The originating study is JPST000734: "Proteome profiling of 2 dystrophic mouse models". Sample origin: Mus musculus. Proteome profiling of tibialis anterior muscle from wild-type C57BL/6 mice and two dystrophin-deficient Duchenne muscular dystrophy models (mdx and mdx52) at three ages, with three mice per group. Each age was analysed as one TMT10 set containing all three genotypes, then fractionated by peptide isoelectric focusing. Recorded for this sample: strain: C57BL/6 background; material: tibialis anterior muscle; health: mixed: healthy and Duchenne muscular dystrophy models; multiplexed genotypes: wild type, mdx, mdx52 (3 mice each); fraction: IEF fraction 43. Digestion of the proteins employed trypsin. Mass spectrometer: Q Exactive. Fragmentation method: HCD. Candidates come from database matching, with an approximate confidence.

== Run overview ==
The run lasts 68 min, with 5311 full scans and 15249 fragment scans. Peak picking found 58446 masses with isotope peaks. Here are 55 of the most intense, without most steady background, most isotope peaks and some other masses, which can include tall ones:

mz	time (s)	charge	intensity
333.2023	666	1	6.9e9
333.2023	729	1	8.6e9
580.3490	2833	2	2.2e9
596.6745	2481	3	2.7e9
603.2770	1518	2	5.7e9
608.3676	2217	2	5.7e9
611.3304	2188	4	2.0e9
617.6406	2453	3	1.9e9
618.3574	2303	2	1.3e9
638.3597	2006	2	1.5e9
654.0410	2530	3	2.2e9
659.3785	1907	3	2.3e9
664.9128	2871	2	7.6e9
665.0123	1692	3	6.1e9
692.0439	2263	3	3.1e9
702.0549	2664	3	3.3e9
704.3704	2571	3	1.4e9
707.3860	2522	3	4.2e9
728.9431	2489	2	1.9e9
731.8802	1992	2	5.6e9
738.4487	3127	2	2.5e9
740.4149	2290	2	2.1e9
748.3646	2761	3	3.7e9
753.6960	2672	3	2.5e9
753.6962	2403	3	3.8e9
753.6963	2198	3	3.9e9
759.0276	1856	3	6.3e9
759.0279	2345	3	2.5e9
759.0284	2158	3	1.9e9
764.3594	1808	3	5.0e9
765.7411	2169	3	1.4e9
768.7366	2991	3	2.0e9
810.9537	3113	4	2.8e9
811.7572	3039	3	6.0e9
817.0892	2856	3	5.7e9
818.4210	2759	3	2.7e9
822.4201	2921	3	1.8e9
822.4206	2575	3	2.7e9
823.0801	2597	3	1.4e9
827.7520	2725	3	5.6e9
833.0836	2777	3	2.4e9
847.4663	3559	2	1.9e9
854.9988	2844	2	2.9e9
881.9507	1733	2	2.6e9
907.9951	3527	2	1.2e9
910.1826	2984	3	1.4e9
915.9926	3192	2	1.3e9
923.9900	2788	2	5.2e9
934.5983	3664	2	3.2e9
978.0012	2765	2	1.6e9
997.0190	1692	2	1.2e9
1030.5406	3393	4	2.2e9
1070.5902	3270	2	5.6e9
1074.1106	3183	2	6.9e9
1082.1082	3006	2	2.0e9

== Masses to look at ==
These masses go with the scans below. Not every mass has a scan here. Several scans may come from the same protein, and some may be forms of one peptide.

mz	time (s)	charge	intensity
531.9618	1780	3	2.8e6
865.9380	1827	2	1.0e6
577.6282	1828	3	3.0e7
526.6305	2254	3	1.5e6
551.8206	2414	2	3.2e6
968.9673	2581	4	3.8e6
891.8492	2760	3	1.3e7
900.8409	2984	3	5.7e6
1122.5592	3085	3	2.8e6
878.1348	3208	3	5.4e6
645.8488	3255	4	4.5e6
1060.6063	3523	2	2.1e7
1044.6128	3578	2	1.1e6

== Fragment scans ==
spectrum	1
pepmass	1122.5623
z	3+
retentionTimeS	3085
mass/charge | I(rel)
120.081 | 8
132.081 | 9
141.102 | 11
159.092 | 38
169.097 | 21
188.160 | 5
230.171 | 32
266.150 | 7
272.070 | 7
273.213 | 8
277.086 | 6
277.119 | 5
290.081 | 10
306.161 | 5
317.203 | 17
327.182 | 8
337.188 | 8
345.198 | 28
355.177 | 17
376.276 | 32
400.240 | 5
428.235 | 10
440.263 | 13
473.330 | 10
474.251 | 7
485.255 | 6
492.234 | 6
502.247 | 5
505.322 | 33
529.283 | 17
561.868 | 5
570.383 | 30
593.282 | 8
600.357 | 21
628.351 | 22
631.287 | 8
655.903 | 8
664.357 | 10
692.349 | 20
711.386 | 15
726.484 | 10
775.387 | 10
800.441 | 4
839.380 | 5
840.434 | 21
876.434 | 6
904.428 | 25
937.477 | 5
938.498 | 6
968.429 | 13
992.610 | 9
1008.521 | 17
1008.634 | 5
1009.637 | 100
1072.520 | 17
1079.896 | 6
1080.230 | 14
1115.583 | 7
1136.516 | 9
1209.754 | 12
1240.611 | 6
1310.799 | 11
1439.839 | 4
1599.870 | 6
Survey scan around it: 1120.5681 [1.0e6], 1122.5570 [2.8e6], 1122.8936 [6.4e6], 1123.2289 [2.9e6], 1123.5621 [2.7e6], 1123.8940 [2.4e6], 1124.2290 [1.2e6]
Call: (tmt)-DM(ox)TVM(ox)EPAPAWFEC(cam)ETSIPSVRPPK(tmt)
Match confidence: very strong, 99%
Source protein: Obscurin (Obscn, A2AAJ9)
Marked peaks: 1009.637 = y(7) | 159.092 = imm W | 505.322 = y(7)++ | 230.171 = intact tag | 376.276 = y(1) | 570.383 = y(3) | 345.198 = b(1) | 904.428 = b(6)-CH4SO | 628.351 = b(4)-CH4SO | 169.097 = int. PA | 692.349 = b(4) | 355.177 = int. PAW | 529.283 = b(3)-CH4SO | 1072.520 = b(8)-CH4SO | 317.203 = a(1) | 440.263 = int. PSVR | 968.429 = b(6) | 1209.754 = y(9) | 141.102 = int. PA-CO | 1310.799 = y(10) | 775.387 = b(5)-CH4SO | 290.081 = int. EC(cam) | 473.330 = y(2) | 664.357 = a(4) | 726.484 = y(4) | 428.235 = b(2)-CH4SO | 1136.516 = b(8) | 992.610 = y(7)-NH3 | 631.287 = int. PAWFE | 337.188 = int. PAPA | 655.903 = y(10)++ | 593.282 = b(3) | 120.081 = imm F | 266.150 = int. PAP | 1115.583 = y(17)++ | 272.070 = int. EC(cam)-H2O | 1240.611 = b(10)-CH4SO | 277.086 = int. M(ox)E | 1599.870 = y(12) | 492.234 = b(2) | 938.498 = y(14)++ | 561.868 = y(8)++ | 839.380 = b(5) | 502.247 = int. PAWF | 277.119 = int. FE | 800.441 = y(12)++ | 1439.839 = y(11)

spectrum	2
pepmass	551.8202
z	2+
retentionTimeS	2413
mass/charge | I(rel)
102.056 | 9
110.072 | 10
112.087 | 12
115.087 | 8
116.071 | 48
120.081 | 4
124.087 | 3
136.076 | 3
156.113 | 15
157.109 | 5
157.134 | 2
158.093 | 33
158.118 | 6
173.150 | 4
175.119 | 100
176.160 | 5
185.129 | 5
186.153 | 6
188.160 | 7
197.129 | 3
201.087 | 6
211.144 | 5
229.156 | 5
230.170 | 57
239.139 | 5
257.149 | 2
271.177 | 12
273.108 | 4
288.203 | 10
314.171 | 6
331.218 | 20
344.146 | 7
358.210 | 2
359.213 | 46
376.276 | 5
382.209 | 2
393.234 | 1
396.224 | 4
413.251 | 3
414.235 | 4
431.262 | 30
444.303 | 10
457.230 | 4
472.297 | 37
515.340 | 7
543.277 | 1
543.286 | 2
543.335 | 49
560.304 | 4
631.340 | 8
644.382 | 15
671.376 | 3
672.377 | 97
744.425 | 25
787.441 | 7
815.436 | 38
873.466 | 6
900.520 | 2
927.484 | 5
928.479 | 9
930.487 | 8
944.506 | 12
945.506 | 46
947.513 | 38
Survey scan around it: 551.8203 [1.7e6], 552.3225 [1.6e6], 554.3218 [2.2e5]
Call: no reliable match

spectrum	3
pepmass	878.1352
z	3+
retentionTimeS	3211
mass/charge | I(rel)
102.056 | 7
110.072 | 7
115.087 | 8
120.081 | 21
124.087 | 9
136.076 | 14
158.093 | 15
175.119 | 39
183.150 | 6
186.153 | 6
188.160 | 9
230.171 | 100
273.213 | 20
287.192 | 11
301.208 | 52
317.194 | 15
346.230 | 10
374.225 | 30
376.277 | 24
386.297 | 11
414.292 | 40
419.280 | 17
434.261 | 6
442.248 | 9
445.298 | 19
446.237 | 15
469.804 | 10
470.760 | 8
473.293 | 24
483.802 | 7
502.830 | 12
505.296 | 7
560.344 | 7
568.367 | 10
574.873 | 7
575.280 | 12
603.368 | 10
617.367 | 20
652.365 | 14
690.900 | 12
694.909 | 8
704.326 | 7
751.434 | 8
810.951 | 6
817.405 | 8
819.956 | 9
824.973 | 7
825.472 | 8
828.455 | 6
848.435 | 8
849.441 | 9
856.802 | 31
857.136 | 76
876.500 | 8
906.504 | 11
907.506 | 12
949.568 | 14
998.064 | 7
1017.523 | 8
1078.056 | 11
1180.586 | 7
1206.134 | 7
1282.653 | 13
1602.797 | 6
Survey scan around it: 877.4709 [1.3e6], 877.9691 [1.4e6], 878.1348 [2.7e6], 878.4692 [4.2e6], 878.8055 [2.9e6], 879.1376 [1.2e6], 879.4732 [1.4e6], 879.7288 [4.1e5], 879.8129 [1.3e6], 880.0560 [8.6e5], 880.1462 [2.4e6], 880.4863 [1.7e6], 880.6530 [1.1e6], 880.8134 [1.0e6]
Call: (tmt)-ALPGLREPLM(ox)EYSLLEEEAAR
Match confidence: very strong, 99%
Source protein: Obscurin (Obscn, A2AAJ9)
Marked peaks: 230.171 = intact tag | 857.136 = parent-CH4SO+++ iso1 | 301.208 = b(1) | 414.292 = b(2) | 175.119 = y(1) | 856.802 = parent-CH4SO+++ | 273.213 = a(1) | 419.280 = b(6)++ | 317.194 = y(3) | 158.093 = y(1)-NH3 | 446.237 = y(4) | 949.568 = b(7)-NH3 | 136.076 = imm Y | 575.280 = y(5) | 386.297 = a(2) | 568.367 = b(4) | 817.405 = y(7) | 1017.523 = y(9) | 102.056 = imm E | 1180.586 = y(10) | 704.326 = y(6) | 483.802 = b(7)++ | 1602.797 = y(14)-CH4SO

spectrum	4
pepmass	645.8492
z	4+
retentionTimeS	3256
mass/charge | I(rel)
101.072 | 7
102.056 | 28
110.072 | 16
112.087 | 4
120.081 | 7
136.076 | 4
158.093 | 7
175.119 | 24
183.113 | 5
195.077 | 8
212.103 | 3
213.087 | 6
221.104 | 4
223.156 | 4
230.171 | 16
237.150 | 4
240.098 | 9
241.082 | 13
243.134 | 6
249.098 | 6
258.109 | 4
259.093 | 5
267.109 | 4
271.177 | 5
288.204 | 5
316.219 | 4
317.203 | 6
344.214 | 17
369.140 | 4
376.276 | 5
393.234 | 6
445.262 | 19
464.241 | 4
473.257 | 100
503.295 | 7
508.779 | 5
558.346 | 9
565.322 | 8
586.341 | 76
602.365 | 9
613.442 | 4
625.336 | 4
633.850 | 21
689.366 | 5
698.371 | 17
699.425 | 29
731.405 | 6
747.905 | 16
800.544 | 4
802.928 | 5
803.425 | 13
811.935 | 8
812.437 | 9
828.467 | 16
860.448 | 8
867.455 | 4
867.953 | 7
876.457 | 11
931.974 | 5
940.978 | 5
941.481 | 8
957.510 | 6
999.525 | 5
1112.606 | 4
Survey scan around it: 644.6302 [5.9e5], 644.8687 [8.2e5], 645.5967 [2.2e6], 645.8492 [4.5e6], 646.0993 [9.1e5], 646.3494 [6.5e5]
Call: (tmt)-NELLEEQVEHIREEVSQLR at M+1
Match confidence: very strong, 99%
Source protein: Trafficking kinesin-binding protein 1 (Trak1, Q6PD31)
Marked peaks: 473.257 = b(2) | 586.341 = b(3) | 699.425 = b(4) | 102.056 = imm E | 175.119 = y(1) | 633.850 = y(10)++ | 445.262 = a(2) | 698.371 = y(11)++ | 344.214 = b(1) | 828.467 = b(5) | 747.905 = y(12)++ | 110.072 = imm H | 230.171 = intact tag | 241.082 = int. EE-H2O | 803.425 = y(13)-NH3++ | 876.457 = y(14)++ | 602.365 = y(5) | 240.098 = int. EQ-H2O | 558.346 = a(3) | 812.437 = y(13)++ iso1 | 565.322 = y(9)++ | 941.481 = y(15)++ iso1 | 811.935 = y(13)++ | 860.448 = y(7) | 101.072 = imm Q | 158.093 = y(1)-NH3 | 867.953 = y(14)-H2O++ iso1 | 503.295 = y(4) | 243.134 = int. EL | 957.510 = b(6) | 249.098 = int. EH-H2O | 731.405 = y(6) | 931.974 = y(15)-H2O++ | 508.779 = y(8)++ | 999.525 = y(8)-NH3 | 802.928 = y(13)-H2O++ | 689.366 = y(11)-H2O++ | 259.093 = int. EE | 940.978 = y(15)++ | 271.177 = y(2)-NH3 | 288.204 = y(2) | 625.336 = y(10)-NH3++ | 867.455 = y(14)-H2O++ | 1112.606 = y(9)-NH3 | 316.219 = a(1) | 267.109 = int. EH | 112.087 = imm R-NH3 | 258.109 = int. EQ

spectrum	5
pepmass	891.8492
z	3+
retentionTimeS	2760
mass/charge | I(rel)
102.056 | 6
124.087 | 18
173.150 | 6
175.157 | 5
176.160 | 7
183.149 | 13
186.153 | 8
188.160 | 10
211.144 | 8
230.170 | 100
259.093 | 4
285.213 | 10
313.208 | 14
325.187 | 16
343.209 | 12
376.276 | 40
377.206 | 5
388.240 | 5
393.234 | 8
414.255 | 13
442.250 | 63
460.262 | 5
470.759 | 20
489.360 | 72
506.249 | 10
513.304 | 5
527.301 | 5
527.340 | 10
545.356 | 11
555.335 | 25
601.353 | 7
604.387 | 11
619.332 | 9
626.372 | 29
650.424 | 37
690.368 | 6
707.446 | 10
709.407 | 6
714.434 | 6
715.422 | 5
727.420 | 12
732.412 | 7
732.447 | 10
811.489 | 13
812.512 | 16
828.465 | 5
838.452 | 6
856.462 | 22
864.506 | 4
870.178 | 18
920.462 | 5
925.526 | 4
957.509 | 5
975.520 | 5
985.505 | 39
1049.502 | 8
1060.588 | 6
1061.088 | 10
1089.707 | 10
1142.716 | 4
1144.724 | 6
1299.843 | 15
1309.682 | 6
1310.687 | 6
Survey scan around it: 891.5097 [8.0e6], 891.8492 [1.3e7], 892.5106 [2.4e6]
Call: (tmt)-M(ox)EIATEEPLNPIK(tmt)QDIK(tmt) at M+1
Match confidence: very strong, 99%
Source protein: Inorganic pyrophosphatase 2, mitochondrial (Ppa2, Q91VM9)
Marked peaks: 230.170 = intact tag | 489.360 = y(2) | 442.250 = b(2)-CH4SO | 376.276 = y(1) | 985.505 = b(7)-CH4SO | 650.424 = y(7)++ | 626.372 = b(4)-CH4SO | 555.335 = b(3)-CH4SO | 856.462 = b(6)-CH4SO | 870.178 = parent-CH4SO+++ | 325.187 = int. PLN | 812.512 = y(10)++ | 1299.843 = y(7) | 811.489 = int. PIK(tmt)QD | 727.420 = b(5)-CH4SO | 604.387 = y(3) | 545.356 = y(5)++ | 506.249 = b(2) | 1089.707 = y(5) | 707.446 = y(8)++ | 732.447 = y(4) | 619.332 = b(3) | 1049.502 = b(7) | 601.353 = int. K(tmt)QD | 102.056 = imm E | 1310.687 = b(10)-CH4SO iso1 | 690.368 = b(4) | 1309.682 = b(10)-CH4SO | 714.434 = y(4)-H2O | 920.462 = b(6) | 377.206 = b(1) | 715.422 = y(4)-NH3

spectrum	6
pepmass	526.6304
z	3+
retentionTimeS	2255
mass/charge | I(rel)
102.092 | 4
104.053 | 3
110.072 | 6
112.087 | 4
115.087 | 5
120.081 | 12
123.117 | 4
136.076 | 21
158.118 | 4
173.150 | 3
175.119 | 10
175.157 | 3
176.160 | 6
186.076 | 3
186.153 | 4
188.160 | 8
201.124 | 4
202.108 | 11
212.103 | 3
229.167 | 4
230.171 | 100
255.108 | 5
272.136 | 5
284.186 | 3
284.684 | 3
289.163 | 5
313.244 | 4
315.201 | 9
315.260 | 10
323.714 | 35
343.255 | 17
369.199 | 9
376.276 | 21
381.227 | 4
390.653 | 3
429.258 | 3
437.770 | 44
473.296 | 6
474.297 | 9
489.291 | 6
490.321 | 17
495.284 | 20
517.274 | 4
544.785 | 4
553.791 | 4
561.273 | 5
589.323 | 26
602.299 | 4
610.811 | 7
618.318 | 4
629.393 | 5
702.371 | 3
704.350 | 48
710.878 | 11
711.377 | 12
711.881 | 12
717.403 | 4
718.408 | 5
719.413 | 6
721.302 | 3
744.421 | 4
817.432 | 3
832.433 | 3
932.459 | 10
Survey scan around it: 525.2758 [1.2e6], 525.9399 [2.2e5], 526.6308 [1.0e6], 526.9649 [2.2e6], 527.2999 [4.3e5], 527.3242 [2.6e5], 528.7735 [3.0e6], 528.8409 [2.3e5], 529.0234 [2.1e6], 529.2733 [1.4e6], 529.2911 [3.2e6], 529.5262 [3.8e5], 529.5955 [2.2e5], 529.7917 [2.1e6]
Call: (tmt)-LMDDLDRNK(tmt)
Match confidence: very strong, 99%
Source protein: Protein S100-A6 (S100a6, P14069)
Marked peaks: 230.171 = intact tag | 704.350 = b(4) | 437.770 = y(5)++ | 323.714 = y(3)++ | 589.323 = b(3) | 376.276 = y(1) | 495.284 = y(6)++ | 343.255 = b(1) | 490.321 = y(2) | 315.260 = a(1) | 932.459 = b(6) | 315.201 = y(3)-NH3++ | 474.297 = b(2) | 473.296 = y(2)-NH3 | 272.136 = int. DR | 629.393 = y(3)-NH3 | 744.421 = y(4)-NH3 | 544.785 = b(7)++ | 381.227 = y(4)++ | 618.318 = y(8)++ | 112.087 = imm R-NH3 | 104.053 = imm M | 817.432 = b(5) | 429.258 = y(5)-NH3++

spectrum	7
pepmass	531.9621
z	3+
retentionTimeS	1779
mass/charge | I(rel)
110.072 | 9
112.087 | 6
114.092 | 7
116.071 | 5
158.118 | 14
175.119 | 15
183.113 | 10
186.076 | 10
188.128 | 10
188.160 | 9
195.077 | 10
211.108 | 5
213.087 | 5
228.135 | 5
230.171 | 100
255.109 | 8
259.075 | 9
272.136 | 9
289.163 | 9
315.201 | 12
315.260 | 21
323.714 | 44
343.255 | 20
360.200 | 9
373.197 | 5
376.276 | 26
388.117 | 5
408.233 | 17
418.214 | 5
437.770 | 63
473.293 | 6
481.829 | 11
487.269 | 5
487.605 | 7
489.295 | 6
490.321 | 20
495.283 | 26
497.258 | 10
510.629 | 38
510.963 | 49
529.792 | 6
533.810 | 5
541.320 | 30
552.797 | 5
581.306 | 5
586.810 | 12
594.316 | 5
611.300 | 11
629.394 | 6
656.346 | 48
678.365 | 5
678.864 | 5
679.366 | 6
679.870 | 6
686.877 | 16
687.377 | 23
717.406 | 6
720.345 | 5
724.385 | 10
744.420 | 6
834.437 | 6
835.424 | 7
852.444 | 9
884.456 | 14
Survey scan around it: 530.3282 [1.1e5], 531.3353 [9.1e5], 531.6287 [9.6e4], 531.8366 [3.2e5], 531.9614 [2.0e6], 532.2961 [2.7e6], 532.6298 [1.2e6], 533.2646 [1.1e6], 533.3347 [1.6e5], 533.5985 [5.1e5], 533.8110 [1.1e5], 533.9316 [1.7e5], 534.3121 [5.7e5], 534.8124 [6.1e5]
Against scan 6, this peptide measures about 16.00 Da heavier. Shared peaks include that scan's b(1), y(1), y(2), y(3)++, y(5)++ and y(6)++. Shifted by that mass: that scan's b(4) to 720.345.
Call: (tmt)-LM(ox)DDLDRNK(tmt)
Match confidence: very strong, 99%
Source protein: Protein S100-A6 (S100a6, P14069)
Marked peaks: 230.171 = intact tag | 437.770 = y(5)++ | 510.963 = parent-CH4SO+++ iso1 | 656.346 = b(4)-CH4SO | 323.714 = y(3)++ | 510.629 = parent-CH4SO+++ | 541.320 = b(3)-CH4SO | 495.283 = y(6)++ | 376.276 = y(1) | 315.260 = a(1) | 343.255 = b(1) | 490.321 = y(2) | 884.456 = b(6)-CH4SO | 315.201 = y(3)-NH3++ | 473.293 = y(2)-NH3 | 744.420 = y(4)-NH3 | 629.394 = y(3)-NH3 | 112.087 = imm R-NH3 | 720.345 = b(4) | 552.797 = y(7)++

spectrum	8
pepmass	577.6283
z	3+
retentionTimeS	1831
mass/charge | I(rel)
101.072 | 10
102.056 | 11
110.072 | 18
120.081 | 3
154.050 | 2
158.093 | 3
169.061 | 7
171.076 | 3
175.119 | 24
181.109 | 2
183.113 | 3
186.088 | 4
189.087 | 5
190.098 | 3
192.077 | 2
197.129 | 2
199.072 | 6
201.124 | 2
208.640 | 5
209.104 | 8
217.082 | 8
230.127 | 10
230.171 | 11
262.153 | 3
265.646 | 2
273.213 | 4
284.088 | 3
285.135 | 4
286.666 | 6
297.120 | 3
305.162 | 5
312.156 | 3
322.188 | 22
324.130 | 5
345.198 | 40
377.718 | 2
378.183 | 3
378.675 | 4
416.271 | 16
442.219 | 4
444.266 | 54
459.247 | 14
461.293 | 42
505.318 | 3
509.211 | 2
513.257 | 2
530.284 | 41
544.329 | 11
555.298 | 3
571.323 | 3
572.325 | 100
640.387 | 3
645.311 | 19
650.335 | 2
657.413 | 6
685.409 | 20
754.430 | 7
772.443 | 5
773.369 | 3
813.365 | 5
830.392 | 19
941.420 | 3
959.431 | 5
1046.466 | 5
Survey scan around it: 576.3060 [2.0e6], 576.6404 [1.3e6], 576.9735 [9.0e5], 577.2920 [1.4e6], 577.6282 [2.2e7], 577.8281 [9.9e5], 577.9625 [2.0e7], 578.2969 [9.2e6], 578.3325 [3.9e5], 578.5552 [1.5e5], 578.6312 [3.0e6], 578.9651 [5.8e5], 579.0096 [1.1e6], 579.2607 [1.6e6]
Call: (tmt)-DVQLSEGQDAHFR
Match confidence: very strong, 99%
Source protein: Obscurin (Obscn, A2AAJ9)
Marked peaks: 572.325 = b(3) | 444.266 = b(2) | 530.284 = y(4) | 345.198 = b(1) | 175.119 = y(1) | 322.188 = y(2) | 685.409 = b(4) | 645.311 = y(5) | 830.392 = y(7) | 110.072 = imm H | 416.271 = a(2) | 459.247 = y(3) | 102.056 = imm E | 544.329 = a(3) | 230.171 = intact tag | 230.127 = y(3)++ | 101.072 = imm Q | 209.104 = int. AH | 217.082 = int. SE | 754.430 = b(5)-H2O | 199.072 = int. SE-H2O | 657.413 = a(4) | 959.431 = y(8) | 189.087 = int. SE-CO | 772.443 = b(5) | 324.130 = int. DAH | 305.162 = y(2)-NH3 | 1046.466 = y(9) | 813.365 = y(7)-NH3 | 186.088 = int. GQ | 378.675 = y(6)-NH3++ | 285.135 = int. HF | 442.219 = y(3)-NH3 | 158.093 = y(1)-NH3 | 555.298 = b(3)-NH3 | 183.113 = int. LS-H2O | 378.183 = y(6)-H2O++ | 941.420 = y(8)-H2O | 773.369 = y(6) | 120.081 = imm F | 265.646 = y(4)++ | 181.109 = int. AH-CO | 513.257 = y(4)-NH3 | 201.124 = int. LS

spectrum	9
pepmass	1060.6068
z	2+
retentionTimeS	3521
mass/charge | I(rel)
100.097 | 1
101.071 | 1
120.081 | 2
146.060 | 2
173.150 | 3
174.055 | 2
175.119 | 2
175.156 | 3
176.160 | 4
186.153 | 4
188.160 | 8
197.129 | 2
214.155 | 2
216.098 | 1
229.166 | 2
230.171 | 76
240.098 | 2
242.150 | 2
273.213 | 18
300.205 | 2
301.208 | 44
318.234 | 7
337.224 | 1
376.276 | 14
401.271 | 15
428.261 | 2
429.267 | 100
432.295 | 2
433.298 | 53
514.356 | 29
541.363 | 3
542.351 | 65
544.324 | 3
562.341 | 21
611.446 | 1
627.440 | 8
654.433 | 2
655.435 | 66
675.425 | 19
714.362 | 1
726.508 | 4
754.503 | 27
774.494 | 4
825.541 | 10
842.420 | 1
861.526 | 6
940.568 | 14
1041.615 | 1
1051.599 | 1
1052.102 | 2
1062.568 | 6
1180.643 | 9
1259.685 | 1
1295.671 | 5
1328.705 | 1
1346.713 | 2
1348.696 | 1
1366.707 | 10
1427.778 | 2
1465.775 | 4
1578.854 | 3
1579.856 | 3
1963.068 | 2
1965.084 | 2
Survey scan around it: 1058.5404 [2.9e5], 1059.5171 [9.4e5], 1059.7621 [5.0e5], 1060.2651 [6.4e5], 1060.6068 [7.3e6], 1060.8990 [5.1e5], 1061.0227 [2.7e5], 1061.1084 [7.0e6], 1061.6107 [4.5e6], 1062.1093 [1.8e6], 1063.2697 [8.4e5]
Call: (tmt)-AQILVADTW(diox)SVLEGK(tmt)
Match confidence: strong, 90%
Source protein: Queuosine 5'-phosphate N-glycosylase/hydrolase (QNG1, G3X8U3)
Marked peaks: 429.267 = b(2) | 230.171 = intact tag | 655.435 = b(4) | 542.351 = b(3) | 433.298 = y(2) | 301.208 = b(1) | 514.356 = a(3) | 754.503 = b(5) | 562.341 = y(3) | 675.425 = y(4) | 273.213 = a(1) | 401.271 = a(2) | 940.568 = b(7) | 376.276 = y(1) | 825.541 = b(6) | 1366.707 = y(10) | 1180.643 = y(8) | 627.440 = a(4) | 861.526 = y(6) | 1062.568 = y(7)-NH3 | 1295.671 = y(9) | 774.494 = y(5) | 726.508 = a(5) | 1465.775 = y(11) | 1579.856 = y(12) iso1 | 1578.854 = y(12) | 544.324 = y(3)-H2O | 214.155 = int. QI-CO | 1052.102 = parent-H2O++ iso1 | 1346.713 = b(10) | 242.150 = int. QI | 1427.778 = b(11)-H2O | 1041.615 = b(8) | 1328.705 = b(10)-H2O | 101.071 = imm Q | 1348.696 = y(10)-H2O | 1051.599 = parent-H2O++ | 1259.685 = b(9)

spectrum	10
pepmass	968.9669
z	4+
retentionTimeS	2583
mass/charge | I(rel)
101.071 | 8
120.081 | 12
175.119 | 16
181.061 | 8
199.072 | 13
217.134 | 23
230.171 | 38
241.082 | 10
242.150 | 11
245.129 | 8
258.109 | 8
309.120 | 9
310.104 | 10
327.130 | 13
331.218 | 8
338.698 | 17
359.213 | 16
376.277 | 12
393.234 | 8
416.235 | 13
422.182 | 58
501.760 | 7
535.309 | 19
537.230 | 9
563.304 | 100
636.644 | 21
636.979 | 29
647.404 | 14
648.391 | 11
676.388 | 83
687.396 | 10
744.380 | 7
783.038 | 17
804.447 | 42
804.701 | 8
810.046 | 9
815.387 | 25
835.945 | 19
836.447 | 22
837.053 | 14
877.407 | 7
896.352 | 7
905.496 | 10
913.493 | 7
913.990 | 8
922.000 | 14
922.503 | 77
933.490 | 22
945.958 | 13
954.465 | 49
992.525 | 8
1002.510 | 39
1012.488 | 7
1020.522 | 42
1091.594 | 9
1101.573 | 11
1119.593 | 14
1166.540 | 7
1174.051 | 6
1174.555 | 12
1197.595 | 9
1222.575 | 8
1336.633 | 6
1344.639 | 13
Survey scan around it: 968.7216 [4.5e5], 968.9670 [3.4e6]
Call: (tmt)-EGFLQESVPFPPM(ox)SGDSRPGK(tmt)QEGSSQDSC(cam)R at M+2
Match confidence: weak, 55%
Competing matches: (tmt)-EGFLQESVP(ox)FPPMSGDSRPGK(tmt)QEGSSQDSC(cam)R at M+2 - very weak, 10%; (tmt)-EGFLQESVPFP(ox)PMSGDSRPGK(tmt)QEGSSQDSC(cam)R at M+2 - very weak, 10%; (tmt)-EGFLQESVPFPP(ox)MSGDSRPGK(tmt)QEGSSQDSC(cam)R at M+2 - very weak, 10%
Localization is not certain.
Source protein: Obscurin (Obscn, A2AAJ9)
Marked peaks (top candidate): 563.304 = b(3) | 676.388 = b(4) | 422.182 = y(3) | 954.465 = y(15)++ | 1020.522 = b(7) | 804.447 = b(5) | 1002.510 = b(7)-H2O | 230.171 = intact tag | 636.979 = y(15)+++ iso1 | 217.134 = int. PF-CO | 933.490 = b(6) | 636.644 = y(15)+++ | 535.309 = a(3) | 175.119 = y(1) | 359.213 = b(1) | 1119.593 = b(8) | 416.235 = b(2) | 945.958 = y(15)-NH3++ | 120.081 = imm F | 648.391 = a(4) | 1101.573 = b(8)-H2O | 242.150 = int. LQ | 905.496 = a(6) | 1091.594 = a(8) | 331.218 = a(1) | 245.129 = int. PF | 258.109 = int. QE | 101.071 = imm Q | 992.525 = a(7) | 896.352 = y(8)

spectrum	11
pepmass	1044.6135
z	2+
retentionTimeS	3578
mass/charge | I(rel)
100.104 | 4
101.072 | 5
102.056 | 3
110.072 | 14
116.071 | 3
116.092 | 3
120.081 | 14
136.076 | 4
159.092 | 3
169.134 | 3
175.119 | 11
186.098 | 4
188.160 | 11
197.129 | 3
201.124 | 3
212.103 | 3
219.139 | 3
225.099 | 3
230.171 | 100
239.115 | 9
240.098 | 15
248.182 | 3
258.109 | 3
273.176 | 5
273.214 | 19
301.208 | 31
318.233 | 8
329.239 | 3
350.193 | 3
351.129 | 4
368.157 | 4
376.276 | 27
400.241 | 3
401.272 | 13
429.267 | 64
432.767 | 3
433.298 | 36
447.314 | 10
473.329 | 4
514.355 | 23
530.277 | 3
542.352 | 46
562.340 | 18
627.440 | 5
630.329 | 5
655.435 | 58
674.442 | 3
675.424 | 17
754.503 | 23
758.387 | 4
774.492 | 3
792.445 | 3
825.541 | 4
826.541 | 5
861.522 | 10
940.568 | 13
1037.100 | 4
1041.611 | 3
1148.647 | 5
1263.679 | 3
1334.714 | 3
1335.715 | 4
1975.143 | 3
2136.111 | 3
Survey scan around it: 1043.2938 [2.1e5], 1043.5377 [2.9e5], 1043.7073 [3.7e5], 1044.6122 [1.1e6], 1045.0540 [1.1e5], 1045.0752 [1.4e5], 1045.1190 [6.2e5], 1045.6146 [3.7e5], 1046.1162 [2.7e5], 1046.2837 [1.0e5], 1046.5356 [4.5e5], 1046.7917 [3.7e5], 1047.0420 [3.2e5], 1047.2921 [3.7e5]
Relative to scan 9, the neutral mass is about 31.99 Da lighter. Recurring here: scan 9's b(7), b(8), y(1), y(2), y(3), y(4), y(5) and y(6). Moved by the same mass: that scan's y(8) to 1148.647, y(9) to 1263.679, y(10) to 1334.714.
Call: (tmt)-AQILVADTWSVLEGK(tmt)
Match confidence: very strong, 99%
Source protein: Queuosine 5'-phosphate N-glycosylase/hydrolase (QNG1, G3X8U3)
Marked peaks: 230.171 = intact tag | 429.267 = b(2) | 655.435 = b(4) | 542.352 = b(3) | 433.298 = y(2) | 301.208 = b(1) | 376.276 = y(1) | 514.355 = a(3) | 754.503 = b(5) | 273.214 = a(1) | 562.340 = y(3) | 675.424 = y(4) | 401.272 = a(2) | 940.568 = b(7) | 861.522 = y(6) | 1148.647 = y(8) | 627.440 = a(4) | 101.072 = imm Q | 1335.715 = y(10) iso1 | 825.541 = b(6) | 774.492 = y(5) | 1334.714 = y(10) | 1263.679 = y(9) | 102.056 = imm E | 1041.611 = b(8) | 159.092 = imm W

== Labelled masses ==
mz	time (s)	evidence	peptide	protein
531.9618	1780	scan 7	(tmt)-LM(ox)DDLDRNK(tmt)	S100a6
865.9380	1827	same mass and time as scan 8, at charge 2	(tmt)-DVQLSEGQDAHFR	Obscn
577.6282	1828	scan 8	(tmt)-DVQLSEGQDAHFR	Obscn
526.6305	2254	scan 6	(tmt)-LMDDLDRNK(tmt)	S100a6
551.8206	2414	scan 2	unlabelled	-
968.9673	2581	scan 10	(tmt)-EGFLQESVPFPPM(ox)SGDSRPGK(tmt)QEGSSQDSC(cam)R at M+2 (site uncertain)	Obscn
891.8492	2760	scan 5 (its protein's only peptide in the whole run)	(tmt)-M(ox)EIATEEPLNPIK(tmt)QDIK(tmt) at M+1	Ppa2 (rests on one peptide)
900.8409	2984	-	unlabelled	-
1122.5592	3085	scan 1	(tmt)-DM(ox)TVM(ox)EPAPAWFEC(cam)ETSIPSVRPPK(tmt)	Obscn
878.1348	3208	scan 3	(tmt)-ALPGLREPLM(ox)EYSLLEEEAAR	Obscn
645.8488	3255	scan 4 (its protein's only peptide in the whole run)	(tmt)-NELLEEQVEHIREEVSQLR at M+1	Trak1 (rests on one peptide)
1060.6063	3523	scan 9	(tmt)-AQILVADTW(diox)SVLEGK(tmt)	QNG1
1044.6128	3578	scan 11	(tmt)-AQILVADTWSVLEGK(tmt)	QNG1

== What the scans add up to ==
- Scans 1, 3, 8 and 10: 4 peptides of Obscurin (Obscn, A2AAJ9). These scans cover residues 2819-2843, 5204-5216, 7857-7877 and 7950-7980 of its 8886 residues.